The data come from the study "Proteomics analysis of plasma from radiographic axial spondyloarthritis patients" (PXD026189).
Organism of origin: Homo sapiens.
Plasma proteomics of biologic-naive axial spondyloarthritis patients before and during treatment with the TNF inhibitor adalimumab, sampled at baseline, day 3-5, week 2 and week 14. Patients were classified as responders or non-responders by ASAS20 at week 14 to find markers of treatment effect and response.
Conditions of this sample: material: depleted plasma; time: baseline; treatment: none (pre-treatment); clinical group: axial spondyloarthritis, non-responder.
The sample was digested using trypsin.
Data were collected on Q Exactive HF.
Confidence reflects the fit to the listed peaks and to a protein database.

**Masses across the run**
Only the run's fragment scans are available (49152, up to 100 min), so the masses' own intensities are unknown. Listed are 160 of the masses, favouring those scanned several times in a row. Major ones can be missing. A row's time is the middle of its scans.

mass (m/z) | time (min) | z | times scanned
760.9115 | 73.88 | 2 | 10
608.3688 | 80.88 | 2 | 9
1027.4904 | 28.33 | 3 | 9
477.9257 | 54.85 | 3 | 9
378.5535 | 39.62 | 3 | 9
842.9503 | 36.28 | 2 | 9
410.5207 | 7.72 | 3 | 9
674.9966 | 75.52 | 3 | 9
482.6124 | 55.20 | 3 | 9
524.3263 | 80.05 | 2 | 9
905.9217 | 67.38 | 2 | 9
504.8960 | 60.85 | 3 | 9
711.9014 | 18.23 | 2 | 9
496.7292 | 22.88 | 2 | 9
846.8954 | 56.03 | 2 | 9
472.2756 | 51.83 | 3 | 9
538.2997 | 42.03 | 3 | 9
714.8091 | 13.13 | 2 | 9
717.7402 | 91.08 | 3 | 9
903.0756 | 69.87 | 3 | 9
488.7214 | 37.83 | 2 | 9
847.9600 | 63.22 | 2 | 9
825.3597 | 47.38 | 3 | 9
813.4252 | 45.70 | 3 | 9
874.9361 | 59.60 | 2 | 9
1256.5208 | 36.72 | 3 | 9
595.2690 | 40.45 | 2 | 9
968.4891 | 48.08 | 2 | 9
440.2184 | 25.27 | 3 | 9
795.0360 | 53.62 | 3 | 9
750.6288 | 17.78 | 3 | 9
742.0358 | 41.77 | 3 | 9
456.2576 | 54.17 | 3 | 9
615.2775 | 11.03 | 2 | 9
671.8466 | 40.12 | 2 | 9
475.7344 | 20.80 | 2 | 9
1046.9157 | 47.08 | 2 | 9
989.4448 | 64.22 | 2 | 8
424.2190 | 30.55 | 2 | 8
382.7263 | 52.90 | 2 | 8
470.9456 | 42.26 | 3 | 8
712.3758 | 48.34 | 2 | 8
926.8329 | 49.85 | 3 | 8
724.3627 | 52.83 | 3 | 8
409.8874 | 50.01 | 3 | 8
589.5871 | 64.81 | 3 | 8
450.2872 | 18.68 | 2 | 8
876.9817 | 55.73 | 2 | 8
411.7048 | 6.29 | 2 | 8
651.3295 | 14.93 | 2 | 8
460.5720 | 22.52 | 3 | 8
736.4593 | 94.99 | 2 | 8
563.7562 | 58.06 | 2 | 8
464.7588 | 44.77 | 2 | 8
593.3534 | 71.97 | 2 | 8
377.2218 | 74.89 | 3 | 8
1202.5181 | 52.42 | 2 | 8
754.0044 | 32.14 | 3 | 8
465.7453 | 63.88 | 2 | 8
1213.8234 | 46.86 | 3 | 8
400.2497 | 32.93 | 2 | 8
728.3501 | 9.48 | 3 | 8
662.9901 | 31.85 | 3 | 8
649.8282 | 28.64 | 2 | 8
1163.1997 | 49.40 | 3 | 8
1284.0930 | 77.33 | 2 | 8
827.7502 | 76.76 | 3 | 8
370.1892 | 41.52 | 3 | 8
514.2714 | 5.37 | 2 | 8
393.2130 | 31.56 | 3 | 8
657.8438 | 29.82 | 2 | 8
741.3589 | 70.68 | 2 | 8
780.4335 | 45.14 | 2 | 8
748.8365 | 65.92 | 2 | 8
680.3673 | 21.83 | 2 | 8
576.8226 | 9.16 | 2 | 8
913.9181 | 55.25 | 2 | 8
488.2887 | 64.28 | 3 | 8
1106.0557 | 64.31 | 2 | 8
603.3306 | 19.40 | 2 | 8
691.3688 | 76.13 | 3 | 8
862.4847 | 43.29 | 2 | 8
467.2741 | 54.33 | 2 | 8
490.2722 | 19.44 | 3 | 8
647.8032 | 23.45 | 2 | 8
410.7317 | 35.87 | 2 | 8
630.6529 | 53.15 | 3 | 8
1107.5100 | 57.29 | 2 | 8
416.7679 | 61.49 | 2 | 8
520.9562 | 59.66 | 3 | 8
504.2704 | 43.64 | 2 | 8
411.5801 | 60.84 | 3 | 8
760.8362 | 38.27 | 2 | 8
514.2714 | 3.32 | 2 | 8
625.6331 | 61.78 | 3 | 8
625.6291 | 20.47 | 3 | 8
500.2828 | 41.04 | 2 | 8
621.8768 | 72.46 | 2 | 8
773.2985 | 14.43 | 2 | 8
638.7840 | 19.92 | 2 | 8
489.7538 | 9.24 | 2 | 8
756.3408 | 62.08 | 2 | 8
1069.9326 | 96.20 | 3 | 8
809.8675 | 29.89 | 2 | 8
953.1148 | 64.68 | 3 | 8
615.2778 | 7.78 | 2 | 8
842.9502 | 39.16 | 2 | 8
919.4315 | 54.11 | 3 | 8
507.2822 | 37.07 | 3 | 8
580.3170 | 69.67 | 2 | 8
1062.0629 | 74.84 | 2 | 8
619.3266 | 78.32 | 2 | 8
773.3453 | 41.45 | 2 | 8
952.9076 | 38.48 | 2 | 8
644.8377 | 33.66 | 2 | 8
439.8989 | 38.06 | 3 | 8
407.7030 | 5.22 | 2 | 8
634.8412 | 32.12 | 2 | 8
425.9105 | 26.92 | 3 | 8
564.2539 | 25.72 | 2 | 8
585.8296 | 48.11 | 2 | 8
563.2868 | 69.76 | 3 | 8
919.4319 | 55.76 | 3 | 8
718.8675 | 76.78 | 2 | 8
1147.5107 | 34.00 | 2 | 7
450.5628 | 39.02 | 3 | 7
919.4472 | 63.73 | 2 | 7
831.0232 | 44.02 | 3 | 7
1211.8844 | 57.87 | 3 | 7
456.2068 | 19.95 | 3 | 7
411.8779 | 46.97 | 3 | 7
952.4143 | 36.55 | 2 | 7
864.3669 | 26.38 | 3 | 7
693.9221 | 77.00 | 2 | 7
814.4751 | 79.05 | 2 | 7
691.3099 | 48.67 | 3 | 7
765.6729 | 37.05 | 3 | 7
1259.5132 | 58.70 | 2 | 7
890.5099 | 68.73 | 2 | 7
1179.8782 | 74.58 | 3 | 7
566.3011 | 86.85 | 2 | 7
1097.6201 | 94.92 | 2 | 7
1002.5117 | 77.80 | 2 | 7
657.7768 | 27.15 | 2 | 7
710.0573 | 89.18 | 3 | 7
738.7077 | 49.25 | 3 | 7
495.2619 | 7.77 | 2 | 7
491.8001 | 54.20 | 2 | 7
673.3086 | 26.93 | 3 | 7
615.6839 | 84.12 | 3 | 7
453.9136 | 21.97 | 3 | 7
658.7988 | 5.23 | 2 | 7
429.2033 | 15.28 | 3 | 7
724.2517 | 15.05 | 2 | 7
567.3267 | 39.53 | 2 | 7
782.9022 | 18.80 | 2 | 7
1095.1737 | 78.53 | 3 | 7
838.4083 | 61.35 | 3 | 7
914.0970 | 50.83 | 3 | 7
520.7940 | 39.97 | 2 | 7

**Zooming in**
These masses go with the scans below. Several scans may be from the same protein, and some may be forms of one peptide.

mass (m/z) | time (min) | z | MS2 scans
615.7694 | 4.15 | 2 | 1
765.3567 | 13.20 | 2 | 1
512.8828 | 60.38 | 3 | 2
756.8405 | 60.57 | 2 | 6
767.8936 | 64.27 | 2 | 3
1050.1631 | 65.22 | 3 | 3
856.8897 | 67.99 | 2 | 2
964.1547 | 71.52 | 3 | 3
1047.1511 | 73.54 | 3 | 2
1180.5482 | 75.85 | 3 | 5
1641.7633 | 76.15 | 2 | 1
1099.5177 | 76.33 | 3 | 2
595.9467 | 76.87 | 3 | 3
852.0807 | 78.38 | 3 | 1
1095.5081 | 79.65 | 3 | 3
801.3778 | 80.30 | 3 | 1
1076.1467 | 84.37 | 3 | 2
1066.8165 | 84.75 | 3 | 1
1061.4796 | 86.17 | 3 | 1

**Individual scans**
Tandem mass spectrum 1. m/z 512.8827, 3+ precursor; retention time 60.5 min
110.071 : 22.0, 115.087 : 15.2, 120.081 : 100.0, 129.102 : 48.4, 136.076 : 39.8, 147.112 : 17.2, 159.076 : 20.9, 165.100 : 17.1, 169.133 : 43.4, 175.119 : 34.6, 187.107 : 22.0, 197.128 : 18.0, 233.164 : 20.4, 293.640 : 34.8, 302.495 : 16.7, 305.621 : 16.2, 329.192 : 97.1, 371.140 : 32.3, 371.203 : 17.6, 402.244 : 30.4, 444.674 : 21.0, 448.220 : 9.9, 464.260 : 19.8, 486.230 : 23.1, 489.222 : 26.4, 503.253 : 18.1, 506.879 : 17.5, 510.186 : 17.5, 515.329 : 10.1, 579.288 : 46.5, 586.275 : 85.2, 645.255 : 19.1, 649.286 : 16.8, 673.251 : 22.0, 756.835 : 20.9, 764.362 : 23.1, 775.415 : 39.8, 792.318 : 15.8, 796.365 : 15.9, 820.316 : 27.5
Labelled peaks: nothing assigned
Proposed peptide: unassigned

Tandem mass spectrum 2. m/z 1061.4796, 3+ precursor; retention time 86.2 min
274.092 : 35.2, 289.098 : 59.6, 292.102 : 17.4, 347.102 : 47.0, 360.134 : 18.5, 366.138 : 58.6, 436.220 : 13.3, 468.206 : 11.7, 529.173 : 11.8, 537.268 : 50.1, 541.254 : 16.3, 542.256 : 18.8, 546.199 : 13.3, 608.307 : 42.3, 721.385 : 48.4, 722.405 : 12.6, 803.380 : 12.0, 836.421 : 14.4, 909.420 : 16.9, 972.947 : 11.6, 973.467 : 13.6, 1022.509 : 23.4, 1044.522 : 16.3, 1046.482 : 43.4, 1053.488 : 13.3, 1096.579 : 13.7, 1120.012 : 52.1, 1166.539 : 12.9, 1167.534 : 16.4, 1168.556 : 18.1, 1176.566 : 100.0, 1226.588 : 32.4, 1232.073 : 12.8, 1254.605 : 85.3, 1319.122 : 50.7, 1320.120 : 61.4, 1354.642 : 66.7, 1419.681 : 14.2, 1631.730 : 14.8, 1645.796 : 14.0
Labelled peaks:
  436.220 y4
  537.268 y5
  608.307 y6
  721.385 y7
  836.421 y8
  1022.509 y9
  972.947 y16 2+
  1046.482 y17 2+
  1120.012 y18 2+
  1176.566 y19 2+
  1254.605 y21 2+
  1319.122 y22 2+
  1354.642 y23 2+
  347.102 b3
  546.199 b5
  1167.534 y19-H2O 2+
  529.173 b5-NH3
  289.098 internal C[Carbamidomethyl]Q
  360.134 internal C[Carbamidomethyl]QA
Proposed peptide: GEC[Carbamidomethyl]QAEGVLFFQGDREW[Trp->Kynurenin]FWDLATGTMK
Chance of being right: 0.75
Also possible: GEC[Carbamidomethyl]QAEGVLFFQGDREWFW[Trp->Kynurenin]DLATGTMK (0.05); none of these (0.20)
The site of the modification is ambiguous.
From: Hemopexin (HPX, P02790), if the peptide is right

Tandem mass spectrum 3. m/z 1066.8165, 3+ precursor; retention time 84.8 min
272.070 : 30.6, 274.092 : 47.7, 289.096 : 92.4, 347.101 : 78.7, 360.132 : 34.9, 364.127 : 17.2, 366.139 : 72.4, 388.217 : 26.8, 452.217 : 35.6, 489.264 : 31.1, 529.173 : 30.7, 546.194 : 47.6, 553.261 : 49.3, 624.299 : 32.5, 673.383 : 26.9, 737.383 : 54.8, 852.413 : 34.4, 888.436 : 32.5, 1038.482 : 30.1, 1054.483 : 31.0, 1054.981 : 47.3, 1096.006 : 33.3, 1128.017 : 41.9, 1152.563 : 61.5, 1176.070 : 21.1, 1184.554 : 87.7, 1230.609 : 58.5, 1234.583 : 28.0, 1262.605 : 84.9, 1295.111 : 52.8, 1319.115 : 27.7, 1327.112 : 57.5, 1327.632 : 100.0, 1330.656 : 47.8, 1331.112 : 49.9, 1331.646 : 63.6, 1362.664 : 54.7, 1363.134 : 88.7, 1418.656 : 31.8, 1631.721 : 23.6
Labelled peaks:
  452.217 y4
  553.261 y5
  624.299 y6
  737.383 y7
  852.413 y8
  1038.482 y9
  1054.483 y17 2+
  1128.017 y18 2+
  1184.554 y19 2+
  1262.605 y21 2+
  1327.112 y22 2+
  1362.664 y23 2+
  347.101 b3
  546.194 b5
  388.217 y4-CH4SO
  489.264 y5-CH4SO
  673.383 y7-CH4SO
  1096.006 y18-CH4SO 2+
  1295.111 y22-CH4SO 2+
  529.173 b5-NH3
  360.132 internal C[Carbamidomethyl]QA
  1054.981 y17 2+ iso1
Proposed peptide: GEC[Carbamidomethyl]QAEGVLFFQGDREW[Trp->Kynurenin]FWDLATGTM[Oxidation]K
Chance of being right: 0.75
Also possible: none of these (0.25)
From: Hemopexin (HPX, P02790), if the peptide is right

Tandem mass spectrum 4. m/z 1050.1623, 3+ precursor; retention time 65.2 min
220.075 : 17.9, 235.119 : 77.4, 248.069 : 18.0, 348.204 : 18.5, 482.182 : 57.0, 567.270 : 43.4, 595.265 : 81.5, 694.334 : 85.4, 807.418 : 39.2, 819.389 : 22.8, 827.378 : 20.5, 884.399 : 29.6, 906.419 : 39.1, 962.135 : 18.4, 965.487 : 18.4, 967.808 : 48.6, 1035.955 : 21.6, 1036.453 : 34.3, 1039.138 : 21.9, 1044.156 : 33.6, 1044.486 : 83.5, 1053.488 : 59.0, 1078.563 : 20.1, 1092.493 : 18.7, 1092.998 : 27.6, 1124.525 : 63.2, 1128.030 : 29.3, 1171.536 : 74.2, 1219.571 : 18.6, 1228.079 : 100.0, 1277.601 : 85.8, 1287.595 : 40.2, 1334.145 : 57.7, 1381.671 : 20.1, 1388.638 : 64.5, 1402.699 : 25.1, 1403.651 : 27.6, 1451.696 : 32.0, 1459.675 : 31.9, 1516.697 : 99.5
Labelled peaks:
  819.389 y6
  906.419 y7
  1053.488 y8
  1124.525 y9
  1287.595 y10
  1388.638 y11
  1459.675 y12
  1516.697 y13
  827.378 y14 2+
  884.399 y15 2+
  1035.955 y18 2+
  1092.493 y19 2+
  1171.536 y21 2+
  1228.079 y22 2+
  1277.601 y23 2+
  1334.145 y24 2+
  967.808 y26 3+
  248.069 b2
  482.182 b4
  595.265 b5
  694.334 b6
  807.418 b7
  965.487 b9
  1078.563 b10
  1381.671 b13
  1036.453 y8-NH3
  1219.571 y22-NH3 2+
  220.075 a2
  567.270 a5
  1044.156 p-H2O 3+
  1044.486 p-NH3 3+
  235.119 internal PH
  348.204 internal PHL
  1092.998 y19 2+ iso1
Proposed peptide: C[Carbamidomethyl]SPHLVLSALTSDNHGATYAFSGTHYWR
Chance of being right: 0.99
From: Hemopexin (HPX, P02790)

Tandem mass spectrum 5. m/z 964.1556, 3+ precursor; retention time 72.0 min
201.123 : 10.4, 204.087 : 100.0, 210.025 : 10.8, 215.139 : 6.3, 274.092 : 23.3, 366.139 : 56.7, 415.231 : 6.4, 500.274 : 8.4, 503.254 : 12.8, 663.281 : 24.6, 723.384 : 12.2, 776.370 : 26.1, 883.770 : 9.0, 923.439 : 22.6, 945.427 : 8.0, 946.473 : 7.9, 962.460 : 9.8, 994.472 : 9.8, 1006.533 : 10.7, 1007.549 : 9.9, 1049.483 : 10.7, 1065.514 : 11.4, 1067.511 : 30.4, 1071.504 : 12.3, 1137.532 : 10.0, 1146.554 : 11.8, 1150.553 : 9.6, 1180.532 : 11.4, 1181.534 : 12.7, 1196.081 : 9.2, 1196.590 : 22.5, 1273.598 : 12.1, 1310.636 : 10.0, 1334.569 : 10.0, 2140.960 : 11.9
Labelled peaks:
  503.254 y5
  663.281 y6
  776.370 y7
  923.439 y8
  994.472 y9
  1065.514 y10
  1180.532 y11
  1067.511 y20 2+
  1146.554 y22 2+
  1196.081 y23 2+
  500.274 b4
  1137.532 y22-H2O 2+
  215.139 a2
  1181.534 y11 iso1
  1196.590 y23 2+ iso1
Proposed peptide: LEKEVGTPHGIILDSVDAAFIC[Carbamidomethyl]PGSSR plus a sodium ion in place of a proton (+21.982 Da), site not determined
Chance of being right: 0.40
Also possible: none of these (0.60)
From: Hemopexin (HPX, P02790), if the peptide is right

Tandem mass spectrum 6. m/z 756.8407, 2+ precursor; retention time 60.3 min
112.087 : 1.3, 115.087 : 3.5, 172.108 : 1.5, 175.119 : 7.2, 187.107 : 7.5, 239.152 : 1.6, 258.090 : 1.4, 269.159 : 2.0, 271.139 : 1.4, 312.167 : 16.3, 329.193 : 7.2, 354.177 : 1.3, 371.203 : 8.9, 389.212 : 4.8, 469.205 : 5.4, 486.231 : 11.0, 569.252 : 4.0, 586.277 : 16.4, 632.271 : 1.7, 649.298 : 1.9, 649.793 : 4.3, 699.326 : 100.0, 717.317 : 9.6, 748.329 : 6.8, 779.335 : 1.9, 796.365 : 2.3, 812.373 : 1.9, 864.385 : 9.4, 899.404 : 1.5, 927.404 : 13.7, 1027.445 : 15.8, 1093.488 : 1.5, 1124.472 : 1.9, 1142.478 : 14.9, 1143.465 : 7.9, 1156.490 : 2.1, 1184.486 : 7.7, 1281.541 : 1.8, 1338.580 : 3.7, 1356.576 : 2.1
Labelled peaks:
  175.119 y1
  329.193 y3
  586.277 y5
  717.317 y6
  864.385 y7
  1027.445 y8
  1142.478 y9
  649.793 y10 2+
  699.326 y11 2+
  371.203 b3
  486.231 b4
  649.298 b5
  796.365 b6
  927.404 b7
  1184.486 b9
  1281.541 b10
  312.167 y3-NH3
  569.252 y5-NH3
  1124.472 y9-H2O
  354.177 b3-NH3
  469.205 b4-NH3
  632.271 b5-NH3
  779.335 b6-NH3
  187.107 a2
  899.404 a7
  1156.490 a9
  748.329 p-NH3 2+
  258.090 internal PC[Carbamidomethyl]
  112.087 imm R-NH3
Proposed peptide: DVRDYFMPC[Carbamidomethyl]PGR
Chance of being right: 0.99
From: Hemopexin (HPX, P02790)

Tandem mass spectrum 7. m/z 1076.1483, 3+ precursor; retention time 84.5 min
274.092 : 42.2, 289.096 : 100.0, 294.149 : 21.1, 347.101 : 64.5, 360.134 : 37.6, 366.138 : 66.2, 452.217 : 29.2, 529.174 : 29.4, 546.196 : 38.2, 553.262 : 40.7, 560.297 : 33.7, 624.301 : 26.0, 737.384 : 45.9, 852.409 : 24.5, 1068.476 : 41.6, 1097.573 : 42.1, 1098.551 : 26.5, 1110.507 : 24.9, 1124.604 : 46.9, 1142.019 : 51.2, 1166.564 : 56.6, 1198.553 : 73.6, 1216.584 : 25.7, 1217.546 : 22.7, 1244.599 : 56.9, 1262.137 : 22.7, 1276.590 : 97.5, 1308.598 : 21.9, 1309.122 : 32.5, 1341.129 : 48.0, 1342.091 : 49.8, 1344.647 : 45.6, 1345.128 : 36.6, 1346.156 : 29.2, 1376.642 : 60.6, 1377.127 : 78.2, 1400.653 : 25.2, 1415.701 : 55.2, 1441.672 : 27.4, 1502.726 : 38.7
Labelled peaks:
  294.149 y2
  452.217 y4
  553.262 y5
  624.301 y6
  737.384 y7
  852.409 y8
  1217.546 y10
  1068.476 y17 2+
  1142.019 y18 2+
  1198.553 y19 2+
  1276.590 y21 2+
  1341.129 y22 2+
  1376.642 y23 2+
  347.101 b3
  546.196 b5
  1244.599 y21-CH4SO 2+
  1309.122 y22-CH4SO 2+
  529.174 b5-NH3
  289.096 internal C[Carbamidomethyl]Q
  360.134 internal C[Carbamidomethyl]QA
Proposed peptide: GEC[Carbamidomethyl]QAEGVLFFQGDREWFW[Dioxidation]DLATGTM[Oxidation]K
Chance of being right: 0.85
Also possible: none of these (0.15)
From: Hemopexin (HPX, P02790)

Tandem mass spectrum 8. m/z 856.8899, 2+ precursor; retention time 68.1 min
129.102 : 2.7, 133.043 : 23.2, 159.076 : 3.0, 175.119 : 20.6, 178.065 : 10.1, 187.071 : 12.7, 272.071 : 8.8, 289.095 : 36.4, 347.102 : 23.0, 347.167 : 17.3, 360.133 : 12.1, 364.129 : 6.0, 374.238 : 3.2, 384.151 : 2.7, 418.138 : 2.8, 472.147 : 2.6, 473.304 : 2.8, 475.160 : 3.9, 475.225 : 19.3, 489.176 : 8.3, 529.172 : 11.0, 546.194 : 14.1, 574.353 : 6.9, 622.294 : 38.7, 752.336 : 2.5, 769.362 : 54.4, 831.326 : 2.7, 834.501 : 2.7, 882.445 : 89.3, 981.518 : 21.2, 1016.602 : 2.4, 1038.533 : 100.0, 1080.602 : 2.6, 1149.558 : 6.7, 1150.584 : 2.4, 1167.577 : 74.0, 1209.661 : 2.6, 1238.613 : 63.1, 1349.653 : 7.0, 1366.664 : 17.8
Labelled peaks:
  175.119 y1
  347.167 y3
  475.225 y4
  622.294 y5
  769.362 y6
  882.445 y7
  981.518 y8
  1038.533 y9
  1167.577 y10
  1238.613 y11
  1366.664 y12
  187.071 b2
  347.102 b3
  475.160 b4
  546.194 b5
  831.326 b8
  752.336 y6-NH3
  1149.558 y10-H2O
  1349.653 y12-NH3
  529.172 b5-NH3
  159.076 a2
  289.095 internal C[Carbamidomethyl]Q
  360.133 internal C[Carbamidomethyl]QA
  418.138 internal EC[Carbamidomethyl]Q
  489.176 internal EC[Carbamidomethyl]QA
  133.043 imm C(cam)
Proposed peptide: GEC[Carbamidomethyl]QAEGVLFFQGDR
Chance of being right: 0.99
From: Hemopexin (HPX, P02790)

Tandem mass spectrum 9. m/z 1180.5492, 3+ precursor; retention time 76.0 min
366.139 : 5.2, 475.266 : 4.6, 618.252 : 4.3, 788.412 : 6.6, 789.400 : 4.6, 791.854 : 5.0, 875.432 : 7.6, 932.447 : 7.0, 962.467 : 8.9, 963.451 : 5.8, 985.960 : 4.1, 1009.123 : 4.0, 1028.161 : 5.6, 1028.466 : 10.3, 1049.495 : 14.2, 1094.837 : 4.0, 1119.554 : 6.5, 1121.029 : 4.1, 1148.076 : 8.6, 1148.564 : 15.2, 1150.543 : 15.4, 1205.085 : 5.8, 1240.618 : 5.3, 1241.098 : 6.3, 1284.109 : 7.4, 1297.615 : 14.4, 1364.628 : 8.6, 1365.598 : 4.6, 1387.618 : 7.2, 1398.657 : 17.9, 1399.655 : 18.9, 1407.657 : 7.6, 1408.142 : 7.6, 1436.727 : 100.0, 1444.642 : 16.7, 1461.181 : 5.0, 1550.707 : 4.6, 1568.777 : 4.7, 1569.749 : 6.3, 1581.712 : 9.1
Labelled peaks:
  1387.618 y11
  1444.642 y12
  1581.712 y13
  985.960 y16 2+
  1119.554 y19 2+
  1148.076 y20 2+
  1205.085 y21 2+
  1240.618 y22 2+
  1284.109 y23 2+
  1407.657 y25 2+
  1399.655 b14
  1569.749 b16
  1398.657 y25-H2O 2+
Proposed peptide: EKSLGPNSC[Carbamidomethyl]SANGPGLYLIHGPNLYC[Carbamidomethyl]YSDVEK
Chance of being right: 0.90
From: Hemopexin (HPX, P02790)

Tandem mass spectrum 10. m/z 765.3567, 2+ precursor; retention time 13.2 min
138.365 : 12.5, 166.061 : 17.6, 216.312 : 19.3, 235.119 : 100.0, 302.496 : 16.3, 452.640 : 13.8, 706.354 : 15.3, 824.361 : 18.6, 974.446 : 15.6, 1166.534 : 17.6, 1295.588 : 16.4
Labelled peaks:
  824.361 y7
  1166.534 y10
  1295.588 y11
  235.119 b2
  706.354 b6
Proposed peptide: PHEKVDGALC[Carbamidomethyl]M[Oxidation]EK
Chance of being right: 0.80
Also possible: none of these (0.20)
From: Hemopexin (HPX, P02790), if the peptide is right

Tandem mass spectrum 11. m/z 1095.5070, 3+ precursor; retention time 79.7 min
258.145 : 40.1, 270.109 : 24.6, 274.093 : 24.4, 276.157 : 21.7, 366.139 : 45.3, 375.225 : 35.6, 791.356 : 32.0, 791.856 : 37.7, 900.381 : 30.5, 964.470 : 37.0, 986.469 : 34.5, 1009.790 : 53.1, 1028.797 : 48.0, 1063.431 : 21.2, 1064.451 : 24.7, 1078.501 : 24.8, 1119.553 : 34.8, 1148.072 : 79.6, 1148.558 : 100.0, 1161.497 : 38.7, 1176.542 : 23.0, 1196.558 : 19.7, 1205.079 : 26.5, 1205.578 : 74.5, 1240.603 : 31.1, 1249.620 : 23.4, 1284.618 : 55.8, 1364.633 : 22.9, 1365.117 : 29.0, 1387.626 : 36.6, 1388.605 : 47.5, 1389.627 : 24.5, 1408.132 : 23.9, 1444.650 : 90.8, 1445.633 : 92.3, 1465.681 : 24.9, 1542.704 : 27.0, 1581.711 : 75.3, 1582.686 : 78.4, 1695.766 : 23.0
Labelled peaks:
  276.157 y2
  375.225 y3
  900.381 y7
  1063.431 y8
  1176.542 y9
  1388.605 y11
  1445.633 y12
  1582.686 y13
  791.856 y13 2+
  1695.766 y14
  986.469 y16 2+
  1148.558 y20 2+
  1205.578 y21 2+
  1284.618 y23 2+
  1364.633 y24 2+
  1408.132 y25 2+
  258.145 b3
  1196.558 y21-H2O 2+
  270.109 internal GPN[Deamidated]
Proposed peptide: SLGPNSC[Carbamidomethyl]SANGPGLYLIHGPN[Deamidated]LYC[Carbamidomethyl]YSDVEK isolated at M+1
Chance of being right: 0.45
Also possible: SLGPN[Deamidated]SC[Carbamidomethyl]SAN[Deamidated]GPGLYLIHGPNLYC[Carbamidomethyl]YSDVEK (0.35); SLGPN[Deamidated]SC[Carbamidomethyl]SANGPGLYLIHGPN[Deamidated]LYC[Carbamidomethyl]YSDVEK (0.05)
From: Hemopexin (HPX, P02790)

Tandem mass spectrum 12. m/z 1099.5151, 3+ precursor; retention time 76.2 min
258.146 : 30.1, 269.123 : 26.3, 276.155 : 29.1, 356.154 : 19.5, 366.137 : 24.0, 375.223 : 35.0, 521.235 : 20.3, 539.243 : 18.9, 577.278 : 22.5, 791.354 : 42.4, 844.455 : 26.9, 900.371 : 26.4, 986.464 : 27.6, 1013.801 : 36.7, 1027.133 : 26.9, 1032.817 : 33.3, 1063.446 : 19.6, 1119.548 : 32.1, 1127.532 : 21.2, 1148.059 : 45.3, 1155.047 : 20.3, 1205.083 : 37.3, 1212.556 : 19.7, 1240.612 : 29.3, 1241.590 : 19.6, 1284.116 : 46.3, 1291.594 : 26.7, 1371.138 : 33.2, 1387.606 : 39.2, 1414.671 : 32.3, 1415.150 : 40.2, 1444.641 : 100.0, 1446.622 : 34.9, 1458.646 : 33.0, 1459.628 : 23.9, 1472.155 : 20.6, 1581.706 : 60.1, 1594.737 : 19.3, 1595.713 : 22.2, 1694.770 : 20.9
Relative to scan 9, this peptide measures about 243.10 Da lighter. The peaks in common include scan 9's y11, y12, y13, y19 2+, y20 2+, y21 2+, y22 2+ and y23 2+.
Labelled peaks:
  276.155 y2
  375.223 y3
  577.278 y5
  900.371 y7
  1063.446 y8
  1387.606 y11
  1444.641 y12
  1581.706 y13
  791.354 y13 2+
  1694.770 y14
  1119.548 y19 2+
  1148.059 y20 2+
  1205.083 y21 2+
  1240.612 y22 2+
  1284.116 y23 2+
  1371.138 y24 2+
  1414.671 y25 2+
  1013.801 y27 3+
  1032.817 y28 3+
  258.146 b3
  539.243 b6-NH3
  269.123 internal GPN
  356.154 internal GPNS
Proposed peptide: SLGPNSC[Propionamide]SANGPGLYLIHGPNLYC[Carbamidomethyl]YSDVEK
Chance of being right: 0.90
From: Hemopexin (HPX, P02790)

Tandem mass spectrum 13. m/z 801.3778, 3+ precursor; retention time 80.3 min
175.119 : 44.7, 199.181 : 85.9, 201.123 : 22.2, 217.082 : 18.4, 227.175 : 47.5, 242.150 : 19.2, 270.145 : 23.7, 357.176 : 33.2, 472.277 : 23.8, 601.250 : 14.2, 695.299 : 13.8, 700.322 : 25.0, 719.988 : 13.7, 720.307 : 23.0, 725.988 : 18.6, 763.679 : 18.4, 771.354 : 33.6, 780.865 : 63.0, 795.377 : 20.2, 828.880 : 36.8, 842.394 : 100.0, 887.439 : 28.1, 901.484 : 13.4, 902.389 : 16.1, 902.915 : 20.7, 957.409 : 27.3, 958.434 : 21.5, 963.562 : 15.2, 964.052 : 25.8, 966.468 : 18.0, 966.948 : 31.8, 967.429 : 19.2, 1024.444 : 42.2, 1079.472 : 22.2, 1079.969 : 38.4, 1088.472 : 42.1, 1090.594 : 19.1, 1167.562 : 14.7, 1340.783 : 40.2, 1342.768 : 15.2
Labelled peaks: nothing assigned
Proposed peptide: unknown

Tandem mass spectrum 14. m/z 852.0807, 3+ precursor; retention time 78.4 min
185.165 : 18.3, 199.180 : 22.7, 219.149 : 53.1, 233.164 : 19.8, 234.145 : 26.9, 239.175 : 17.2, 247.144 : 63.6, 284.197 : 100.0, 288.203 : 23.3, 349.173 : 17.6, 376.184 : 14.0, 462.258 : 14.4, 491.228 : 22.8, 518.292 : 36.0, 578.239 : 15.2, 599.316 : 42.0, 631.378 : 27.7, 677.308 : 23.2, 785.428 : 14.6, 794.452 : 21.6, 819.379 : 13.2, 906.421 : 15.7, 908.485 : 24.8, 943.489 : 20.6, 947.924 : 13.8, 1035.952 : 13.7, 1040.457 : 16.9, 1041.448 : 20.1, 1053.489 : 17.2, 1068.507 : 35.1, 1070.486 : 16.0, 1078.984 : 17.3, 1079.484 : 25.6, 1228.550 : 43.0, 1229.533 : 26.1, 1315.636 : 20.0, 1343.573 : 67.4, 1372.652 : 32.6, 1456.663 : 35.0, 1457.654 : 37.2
Relative to scan 4, this peptide measures about 594.24 Da lighter. Shared peaks include that scan's y6, y7, y8 and y18 2+.
Labelled peaks:
  819.379 y6
  906.421 y7
  1053.489 y8
  1035.952 y18 2+
  185.165 a2
Proposed peptide: VLSALTSDNHGATYAFSGTHYWR
Chance of being right: 0.60
Also possible: none of these (0.40)
From: Hemopexin (HPX, P02790), if the peptide is right

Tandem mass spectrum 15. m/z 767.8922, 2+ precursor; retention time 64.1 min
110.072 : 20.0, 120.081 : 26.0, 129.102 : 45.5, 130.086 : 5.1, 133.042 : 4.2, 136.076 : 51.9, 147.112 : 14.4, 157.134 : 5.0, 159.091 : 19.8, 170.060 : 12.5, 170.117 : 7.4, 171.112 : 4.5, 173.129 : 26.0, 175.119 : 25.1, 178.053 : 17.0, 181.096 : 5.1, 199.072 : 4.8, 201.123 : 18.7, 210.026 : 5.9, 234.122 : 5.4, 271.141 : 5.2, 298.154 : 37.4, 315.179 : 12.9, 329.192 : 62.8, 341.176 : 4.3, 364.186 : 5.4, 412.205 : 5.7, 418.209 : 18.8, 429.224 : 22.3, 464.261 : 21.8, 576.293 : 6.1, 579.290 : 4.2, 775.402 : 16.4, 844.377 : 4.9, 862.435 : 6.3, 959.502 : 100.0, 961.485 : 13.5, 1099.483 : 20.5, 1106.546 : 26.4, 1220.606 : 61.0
Labelled peaks:
  175.119 y1
  464.261 y4
  579.290 y5
  775.402 y7
  862.435 y8
  959.502 y9
  1106.546 y10
  1220.606 y11
  315.179 b2
  429.224 b3
  576.293 b4
  298.154 b2-NH3
  412.205 b3-NH3
  120.081 imm F
  159.091 imm W
Proposed peptide: WKNFPSPVDAAFR
Chance of being right: 0.99
From: Hemopexin (HPX, P02790)

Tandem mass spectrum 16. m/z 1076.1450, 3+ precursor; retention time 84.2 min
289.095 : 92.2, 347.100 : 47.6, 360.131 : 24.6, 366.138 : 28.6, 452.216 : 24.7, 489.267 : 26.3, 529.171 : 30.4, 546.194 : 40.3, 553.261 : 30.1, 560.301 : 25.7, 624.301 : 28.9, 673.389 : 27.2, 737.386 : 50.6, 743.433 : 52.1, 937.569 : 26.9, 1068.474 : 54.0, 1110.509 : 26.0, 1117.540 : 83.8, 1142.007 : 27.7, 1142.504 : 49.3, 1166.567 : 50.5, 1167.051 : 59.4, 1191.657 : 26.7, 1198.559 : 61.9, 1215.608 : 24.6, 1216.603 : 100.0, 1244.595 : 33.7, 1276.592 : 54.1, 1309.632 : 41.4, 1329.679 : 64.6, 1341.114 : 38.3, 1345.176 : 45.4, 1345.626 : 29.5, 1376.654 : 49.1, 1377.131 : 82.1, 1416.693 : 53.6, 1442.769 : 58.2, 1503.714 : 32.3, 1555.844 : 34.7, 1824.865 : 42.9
Labelled peaks:
  452.216 y4
  553.261 y5
  624.301 y6
  737.386 y7
  1068.474 y17 2+
  1142.007 y18 2+
  1198.559 y19 2+
  1276.592 y21 2+
  1341.114 y22 2+
  347.100 b3
  546.194 b5
  489.267 y5-CH4SO
  560.301 y6-CH4SO
  673.389 y7-CH4SO
  1244.595 y21-CH4SO 2+
  529.171 b5-NH3
  360.131 internal C[Carbamidomethyl]QA
  1142.504 y18 2+ iso1
Proposed peptide: GEC[Carbamidomethyl]QAEGVLFFQGDREWFW[Dioxidation]DLATGTM[Oxidation]K
Chance of being right: 0.20
Also possible: GEC[Carbamidomethyl]QAEGVLFFQGDREW[Dioxidation]FWDLATGTM[Oxidation]K (0.15); none of these (0.65)
The site of the modification is ambiguous.
From: Hemopexin (HPX, P02790), if the peptide is right

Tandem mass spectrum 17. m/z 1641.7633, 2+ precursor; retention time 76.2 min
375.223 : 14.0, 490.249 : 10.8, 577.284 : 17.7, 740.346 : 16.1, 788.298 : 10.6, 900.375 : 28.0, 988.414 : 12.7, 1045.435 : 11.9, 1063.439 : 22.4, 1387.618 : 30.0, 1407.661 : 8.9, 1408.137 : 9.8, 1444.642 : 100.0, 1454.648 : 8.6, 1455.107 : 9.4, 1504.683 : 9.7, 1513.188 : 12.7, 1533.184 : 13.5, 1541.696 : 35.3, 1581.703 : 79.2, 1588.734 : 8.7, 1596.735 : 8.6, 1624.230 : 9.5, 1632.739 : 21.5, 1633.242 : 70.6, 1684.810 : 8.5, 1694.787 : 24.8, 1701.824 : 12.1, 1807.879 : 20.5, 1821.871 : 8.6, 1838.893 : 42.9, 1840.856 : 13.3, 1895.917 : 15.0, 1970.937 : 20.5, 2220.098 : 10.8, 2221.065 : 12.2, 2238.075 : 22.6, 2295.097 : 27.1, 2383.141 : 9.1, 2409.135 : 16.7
Compared with scan 12, the neutral mass is about 14.01 Da lighter. The peaks in common include scan 12's y3, y5, y7, y8, y11, y12, y13 and y14. Shifted by that mass, divided by the ion's charge: scan 12's y25 2+ to 1407.661.
Labelled peaks:
  375.223 y3
  490.249 y4
  577.284 y5
  740.346 y6
  900.375 y7
  1063.439 y8
  1387.618 y11
  1444.642 y12
  1581.703 y13
  1694.787 y14
  1807.879 y15
  1970.937 y16
  2238.075 y19
  2295.097 y20
  2409.135 y21
  1407.661 y25 2+
  1513.188 y27 2+
  1541.696 y28 2+
  988.414 b10
  1045.435 b11
  1588.734 b16
  1701.824 b17
  1838.893 b18
  1895.917 b19
  2220.098 b22
  2383.141 b23
  1454.648 b27 2+
  2221.065 y19-NH3
  1504.683 y27-NH3 2+
  1533.184 y28-NH3 2+
  1684.810 b17-NH3
  1821.871 b18-NH3
  1632.739 p-H2O 2+
  1633.242 p-NH3 2+
Proposed peptide: SLGPNSC[Carbamidomethyl]SANGPGLYLIHGPNLYC[Carbamidomethyl]YSDVEK
Chance of being right: 0.99
From: Hemopexin (HPX, P02790)

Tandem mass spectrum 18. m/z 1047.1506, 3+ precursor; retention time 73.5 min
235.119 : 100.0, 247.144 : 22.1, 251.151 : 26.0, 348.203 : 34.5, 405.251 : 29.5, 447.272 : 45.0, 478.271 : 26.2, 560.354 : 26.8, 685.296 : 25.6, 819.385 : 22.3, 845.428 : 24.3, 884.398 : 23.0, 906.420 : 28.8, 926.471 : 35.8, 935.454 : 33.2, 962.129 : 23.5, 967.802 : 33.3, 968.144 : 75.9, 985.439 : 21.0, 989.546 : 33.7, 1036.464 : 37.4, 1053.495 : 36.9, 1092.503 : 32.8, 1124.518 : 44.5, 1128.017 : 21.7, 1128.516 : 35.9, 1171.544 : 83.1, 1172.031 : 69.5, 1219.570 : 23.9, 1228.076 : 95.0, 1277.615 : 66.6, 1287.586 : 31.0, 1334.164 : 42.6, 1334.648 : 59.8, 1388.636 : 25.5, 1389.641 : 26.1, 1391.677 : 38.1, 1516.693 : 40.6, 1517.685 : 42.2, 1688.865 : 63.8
Relative to scan 4, this peptide measures about 9.04 Da lighter. The peaks in common include scan 4's y13, y15 2+, y19 2+, y21 2+, y22 2+, y23 2+, y24 2+ and y26 3+. Moved by the same mass: that scan's b6 to 685.296.
Labelled peaks:
  819.385 y6
  906.420 y7
  1053.495 y8
  1124.518 y9
  1287.586 y10
  1388.636 y11
  1516.693 y13
  884.398 y15 2+
  985.439 y17 2+
  1092.503 y19 2+
  1128.017 y20 2+
  1171.544 y21 2+
  1228.076 y22 2+
  1277.615 y23 2+
  1334.164 y24 2+
  935.454 y25 3+
  967.802 y26 3+
  685.296 b6
  1036.464 y8-NH3
  1219.570 y22-NH3 2+
  235.119 internal PH
  251.151 internal HL
  348.203 internal PHL
  447.272 internal PHLV
  560.354 internal PHLVL
  968.144 y26 3+ iso1
  1128.516 y20 2+ iso1
  1389.641 y11 iso1
  1517.685 y13 iso1
Proposed peptide: C[Trioxidation]SPHLVLSALTSDNHGATYAFSGTHYWR
Chance of being right: 0.85
Also possible: none of these (0.15)
From: Hemopexin (HPX, P02790)

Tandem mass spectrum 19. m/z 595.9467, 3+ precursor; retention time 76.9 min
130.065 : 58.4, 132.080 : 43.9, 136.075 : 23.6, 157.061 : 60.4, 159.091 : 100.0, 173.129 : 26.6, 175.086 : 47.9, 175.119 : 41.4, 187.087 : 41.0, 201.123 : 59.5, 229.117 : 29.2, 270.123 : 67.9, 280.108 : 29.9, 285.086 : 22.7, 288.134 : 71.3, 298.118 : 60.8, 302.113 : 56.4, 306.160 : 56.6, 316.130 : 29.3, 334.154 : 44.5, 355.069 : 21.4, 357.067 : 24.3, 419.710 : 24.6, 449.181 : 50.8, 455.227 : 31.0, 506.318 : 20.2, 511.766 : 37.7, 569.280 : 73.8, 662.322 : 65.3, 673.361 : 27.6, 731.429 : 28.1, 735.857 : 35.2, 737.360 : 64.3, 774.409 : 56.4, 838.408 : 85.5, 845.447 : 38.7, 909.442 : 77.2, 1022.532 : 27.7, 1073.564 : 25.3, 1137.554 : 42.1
Labelled peaks:
  175.119 y1
  737.360 y6
  838.408 y7
  419.710 y7 2+
  909.442 y8
  455.227 y8 2+
  1022.532 y9
  511.766 y9 2+
  1137.554 y10
  569.280 y10 2+
  662.322 y11 2+
  735.857 y12 2+
  316.130 b2
  673.361 y6-CH4SO
  774.409 y7-CH4SO
  845.447 y8-CH4SO
  1073.564 y10-CH4SO
  298.118 b2-H2O
  288.134 a2
  201.123 internal DL-CO
  229.117 internal DL
  302.113 internal WD
  306.160 internal WF-CO
  334.154 internal WF
  449.181 internal FWD
  159.091 imm W
Proposed peptide: EWFWDLATGTM[Oxidation]KER
Chance of being right: 0.99
From: Hemopexin (HPX, P02790)

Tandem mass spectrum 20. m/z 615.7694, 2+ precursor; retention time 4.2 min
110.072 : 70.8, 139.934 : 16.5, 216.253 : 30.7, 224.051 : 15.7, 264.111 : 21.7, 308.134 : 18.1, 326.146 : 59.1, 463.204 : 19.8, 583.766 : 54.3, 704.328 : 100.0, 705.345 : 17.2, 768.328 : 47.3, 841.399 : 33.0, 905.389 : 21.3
Labelled peaks:
  768.328 y6
  905.389 y7
  326.146 b3
  463.204 b4
  841.399 y7-CH4SO
  308.134 b3-H2O
  583.766 p-CH4SO 2+
  110.072 imm H
Proposed peptide: STHHGPEYM[Oxidation]R
Chance of being right: 0.55
Also possible: none of these (0.45)
From: Hemopexin (HPX, P02790), if the peptide is right

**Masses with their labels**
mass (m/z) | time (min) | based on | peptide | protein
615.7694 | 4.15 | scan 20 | STHHGPEYM[Oxidation]R (uncertain) | HPX, if the peptide is right
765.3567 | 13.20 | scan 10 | PHEKVDGALC[Carbamidomethyl]M[Oxidation]EK (uncertain) | HPX, if the peptide is right
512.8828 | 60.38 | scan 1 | unknown | -
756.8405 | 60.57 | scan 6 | DVRDYFMPC[Carbamidomethyl]PGR | HPX
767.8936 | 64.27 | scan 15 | WKNFPSPVDAAFR | HPX
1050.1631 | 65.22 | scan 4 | C[Carbamidomethyl]SPHLVLSALTSDNHGATYAFSGTHYWR | HPX
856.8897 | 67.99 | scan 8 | GEC[Carbamidomethyl]QAEGVLFFQGDR | HPX
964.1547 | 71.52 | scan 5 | LEKEVGTPHGIILDSVDAAFIC[Carbamidomethyl]PGSSR and a sodium ion in place of a proton (+21.982 Da), position not fixed by the fragments (only a guess) | HPX, if the peptide is right
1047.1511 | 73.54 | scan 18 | C[Trioxidation]SPHLVLSALTSDNHGATYAFSGTHYWR | HPX
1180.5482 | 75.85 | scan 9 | EKSLGPNSC[Carbamidomethyl]SANGPGLYLIHGPNLYC[Carbamidomethyl]YSDVEK | HPX
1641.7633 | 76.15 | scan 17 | SLGPNSC[Carbamidomethyl]SANGPGLYLIHGPNLYC[Carbamidomethyl]YSDVEK | HPX
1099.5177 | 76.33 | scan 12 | SLGPNSC[Propionamide]SANGPGLYLIHGPNLYC[Carbamidomethyl]YSDVEK | HPX
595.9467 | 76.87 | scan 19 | EWFWDLATGTM[Oxidation]KER | HPX
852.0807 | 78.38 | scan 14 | VLSALTSDNHGATYAFSGTHYWR (uncertain) | HPX, if the peptide is right
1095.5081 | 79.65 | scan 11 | SLGPNSC[Carbamidomethyl]SANGPGLYLIHGPN[Deamidated]LYC[Carbamidomethyl]YSDVEK isolated at M+1 (modification uncertain) | HPX
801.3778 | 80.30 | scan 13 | unknown | -
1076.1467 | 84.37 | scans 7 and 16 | GEC[Carbamidomethyl]QAEGVLFFQGDREWFW[Dioxidation]DLATGTM[Oxidation]K | HPX
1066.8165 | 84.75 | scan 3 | GEC[Carbamidomethyl]QAEGVLFFQGDREW[Trp->Kynurenin]FWDLATGTM[Oxidation]K (uncertain) | HPX, if the peptide is right
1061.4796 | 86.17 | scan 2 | GEC[Carbamidomethyl]QAEGVLFFQGDREW[Trp->Kynurenin]FWDLATGTMK (uncertain) | HPX, if the peptide is right

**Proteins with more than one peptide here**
- Scans 4, 6, 7, 8, 9, 11, 12, 15, 17, 18 and 19: 8 peptides of Hemopexin (HPX, P02790). These scans cover residues 90-102, 152-180, 223-234, 257-284 and 410-441 of its 462 residues. Scans 2, 3, 5, 10, 14, 16 and 20 may belong here too.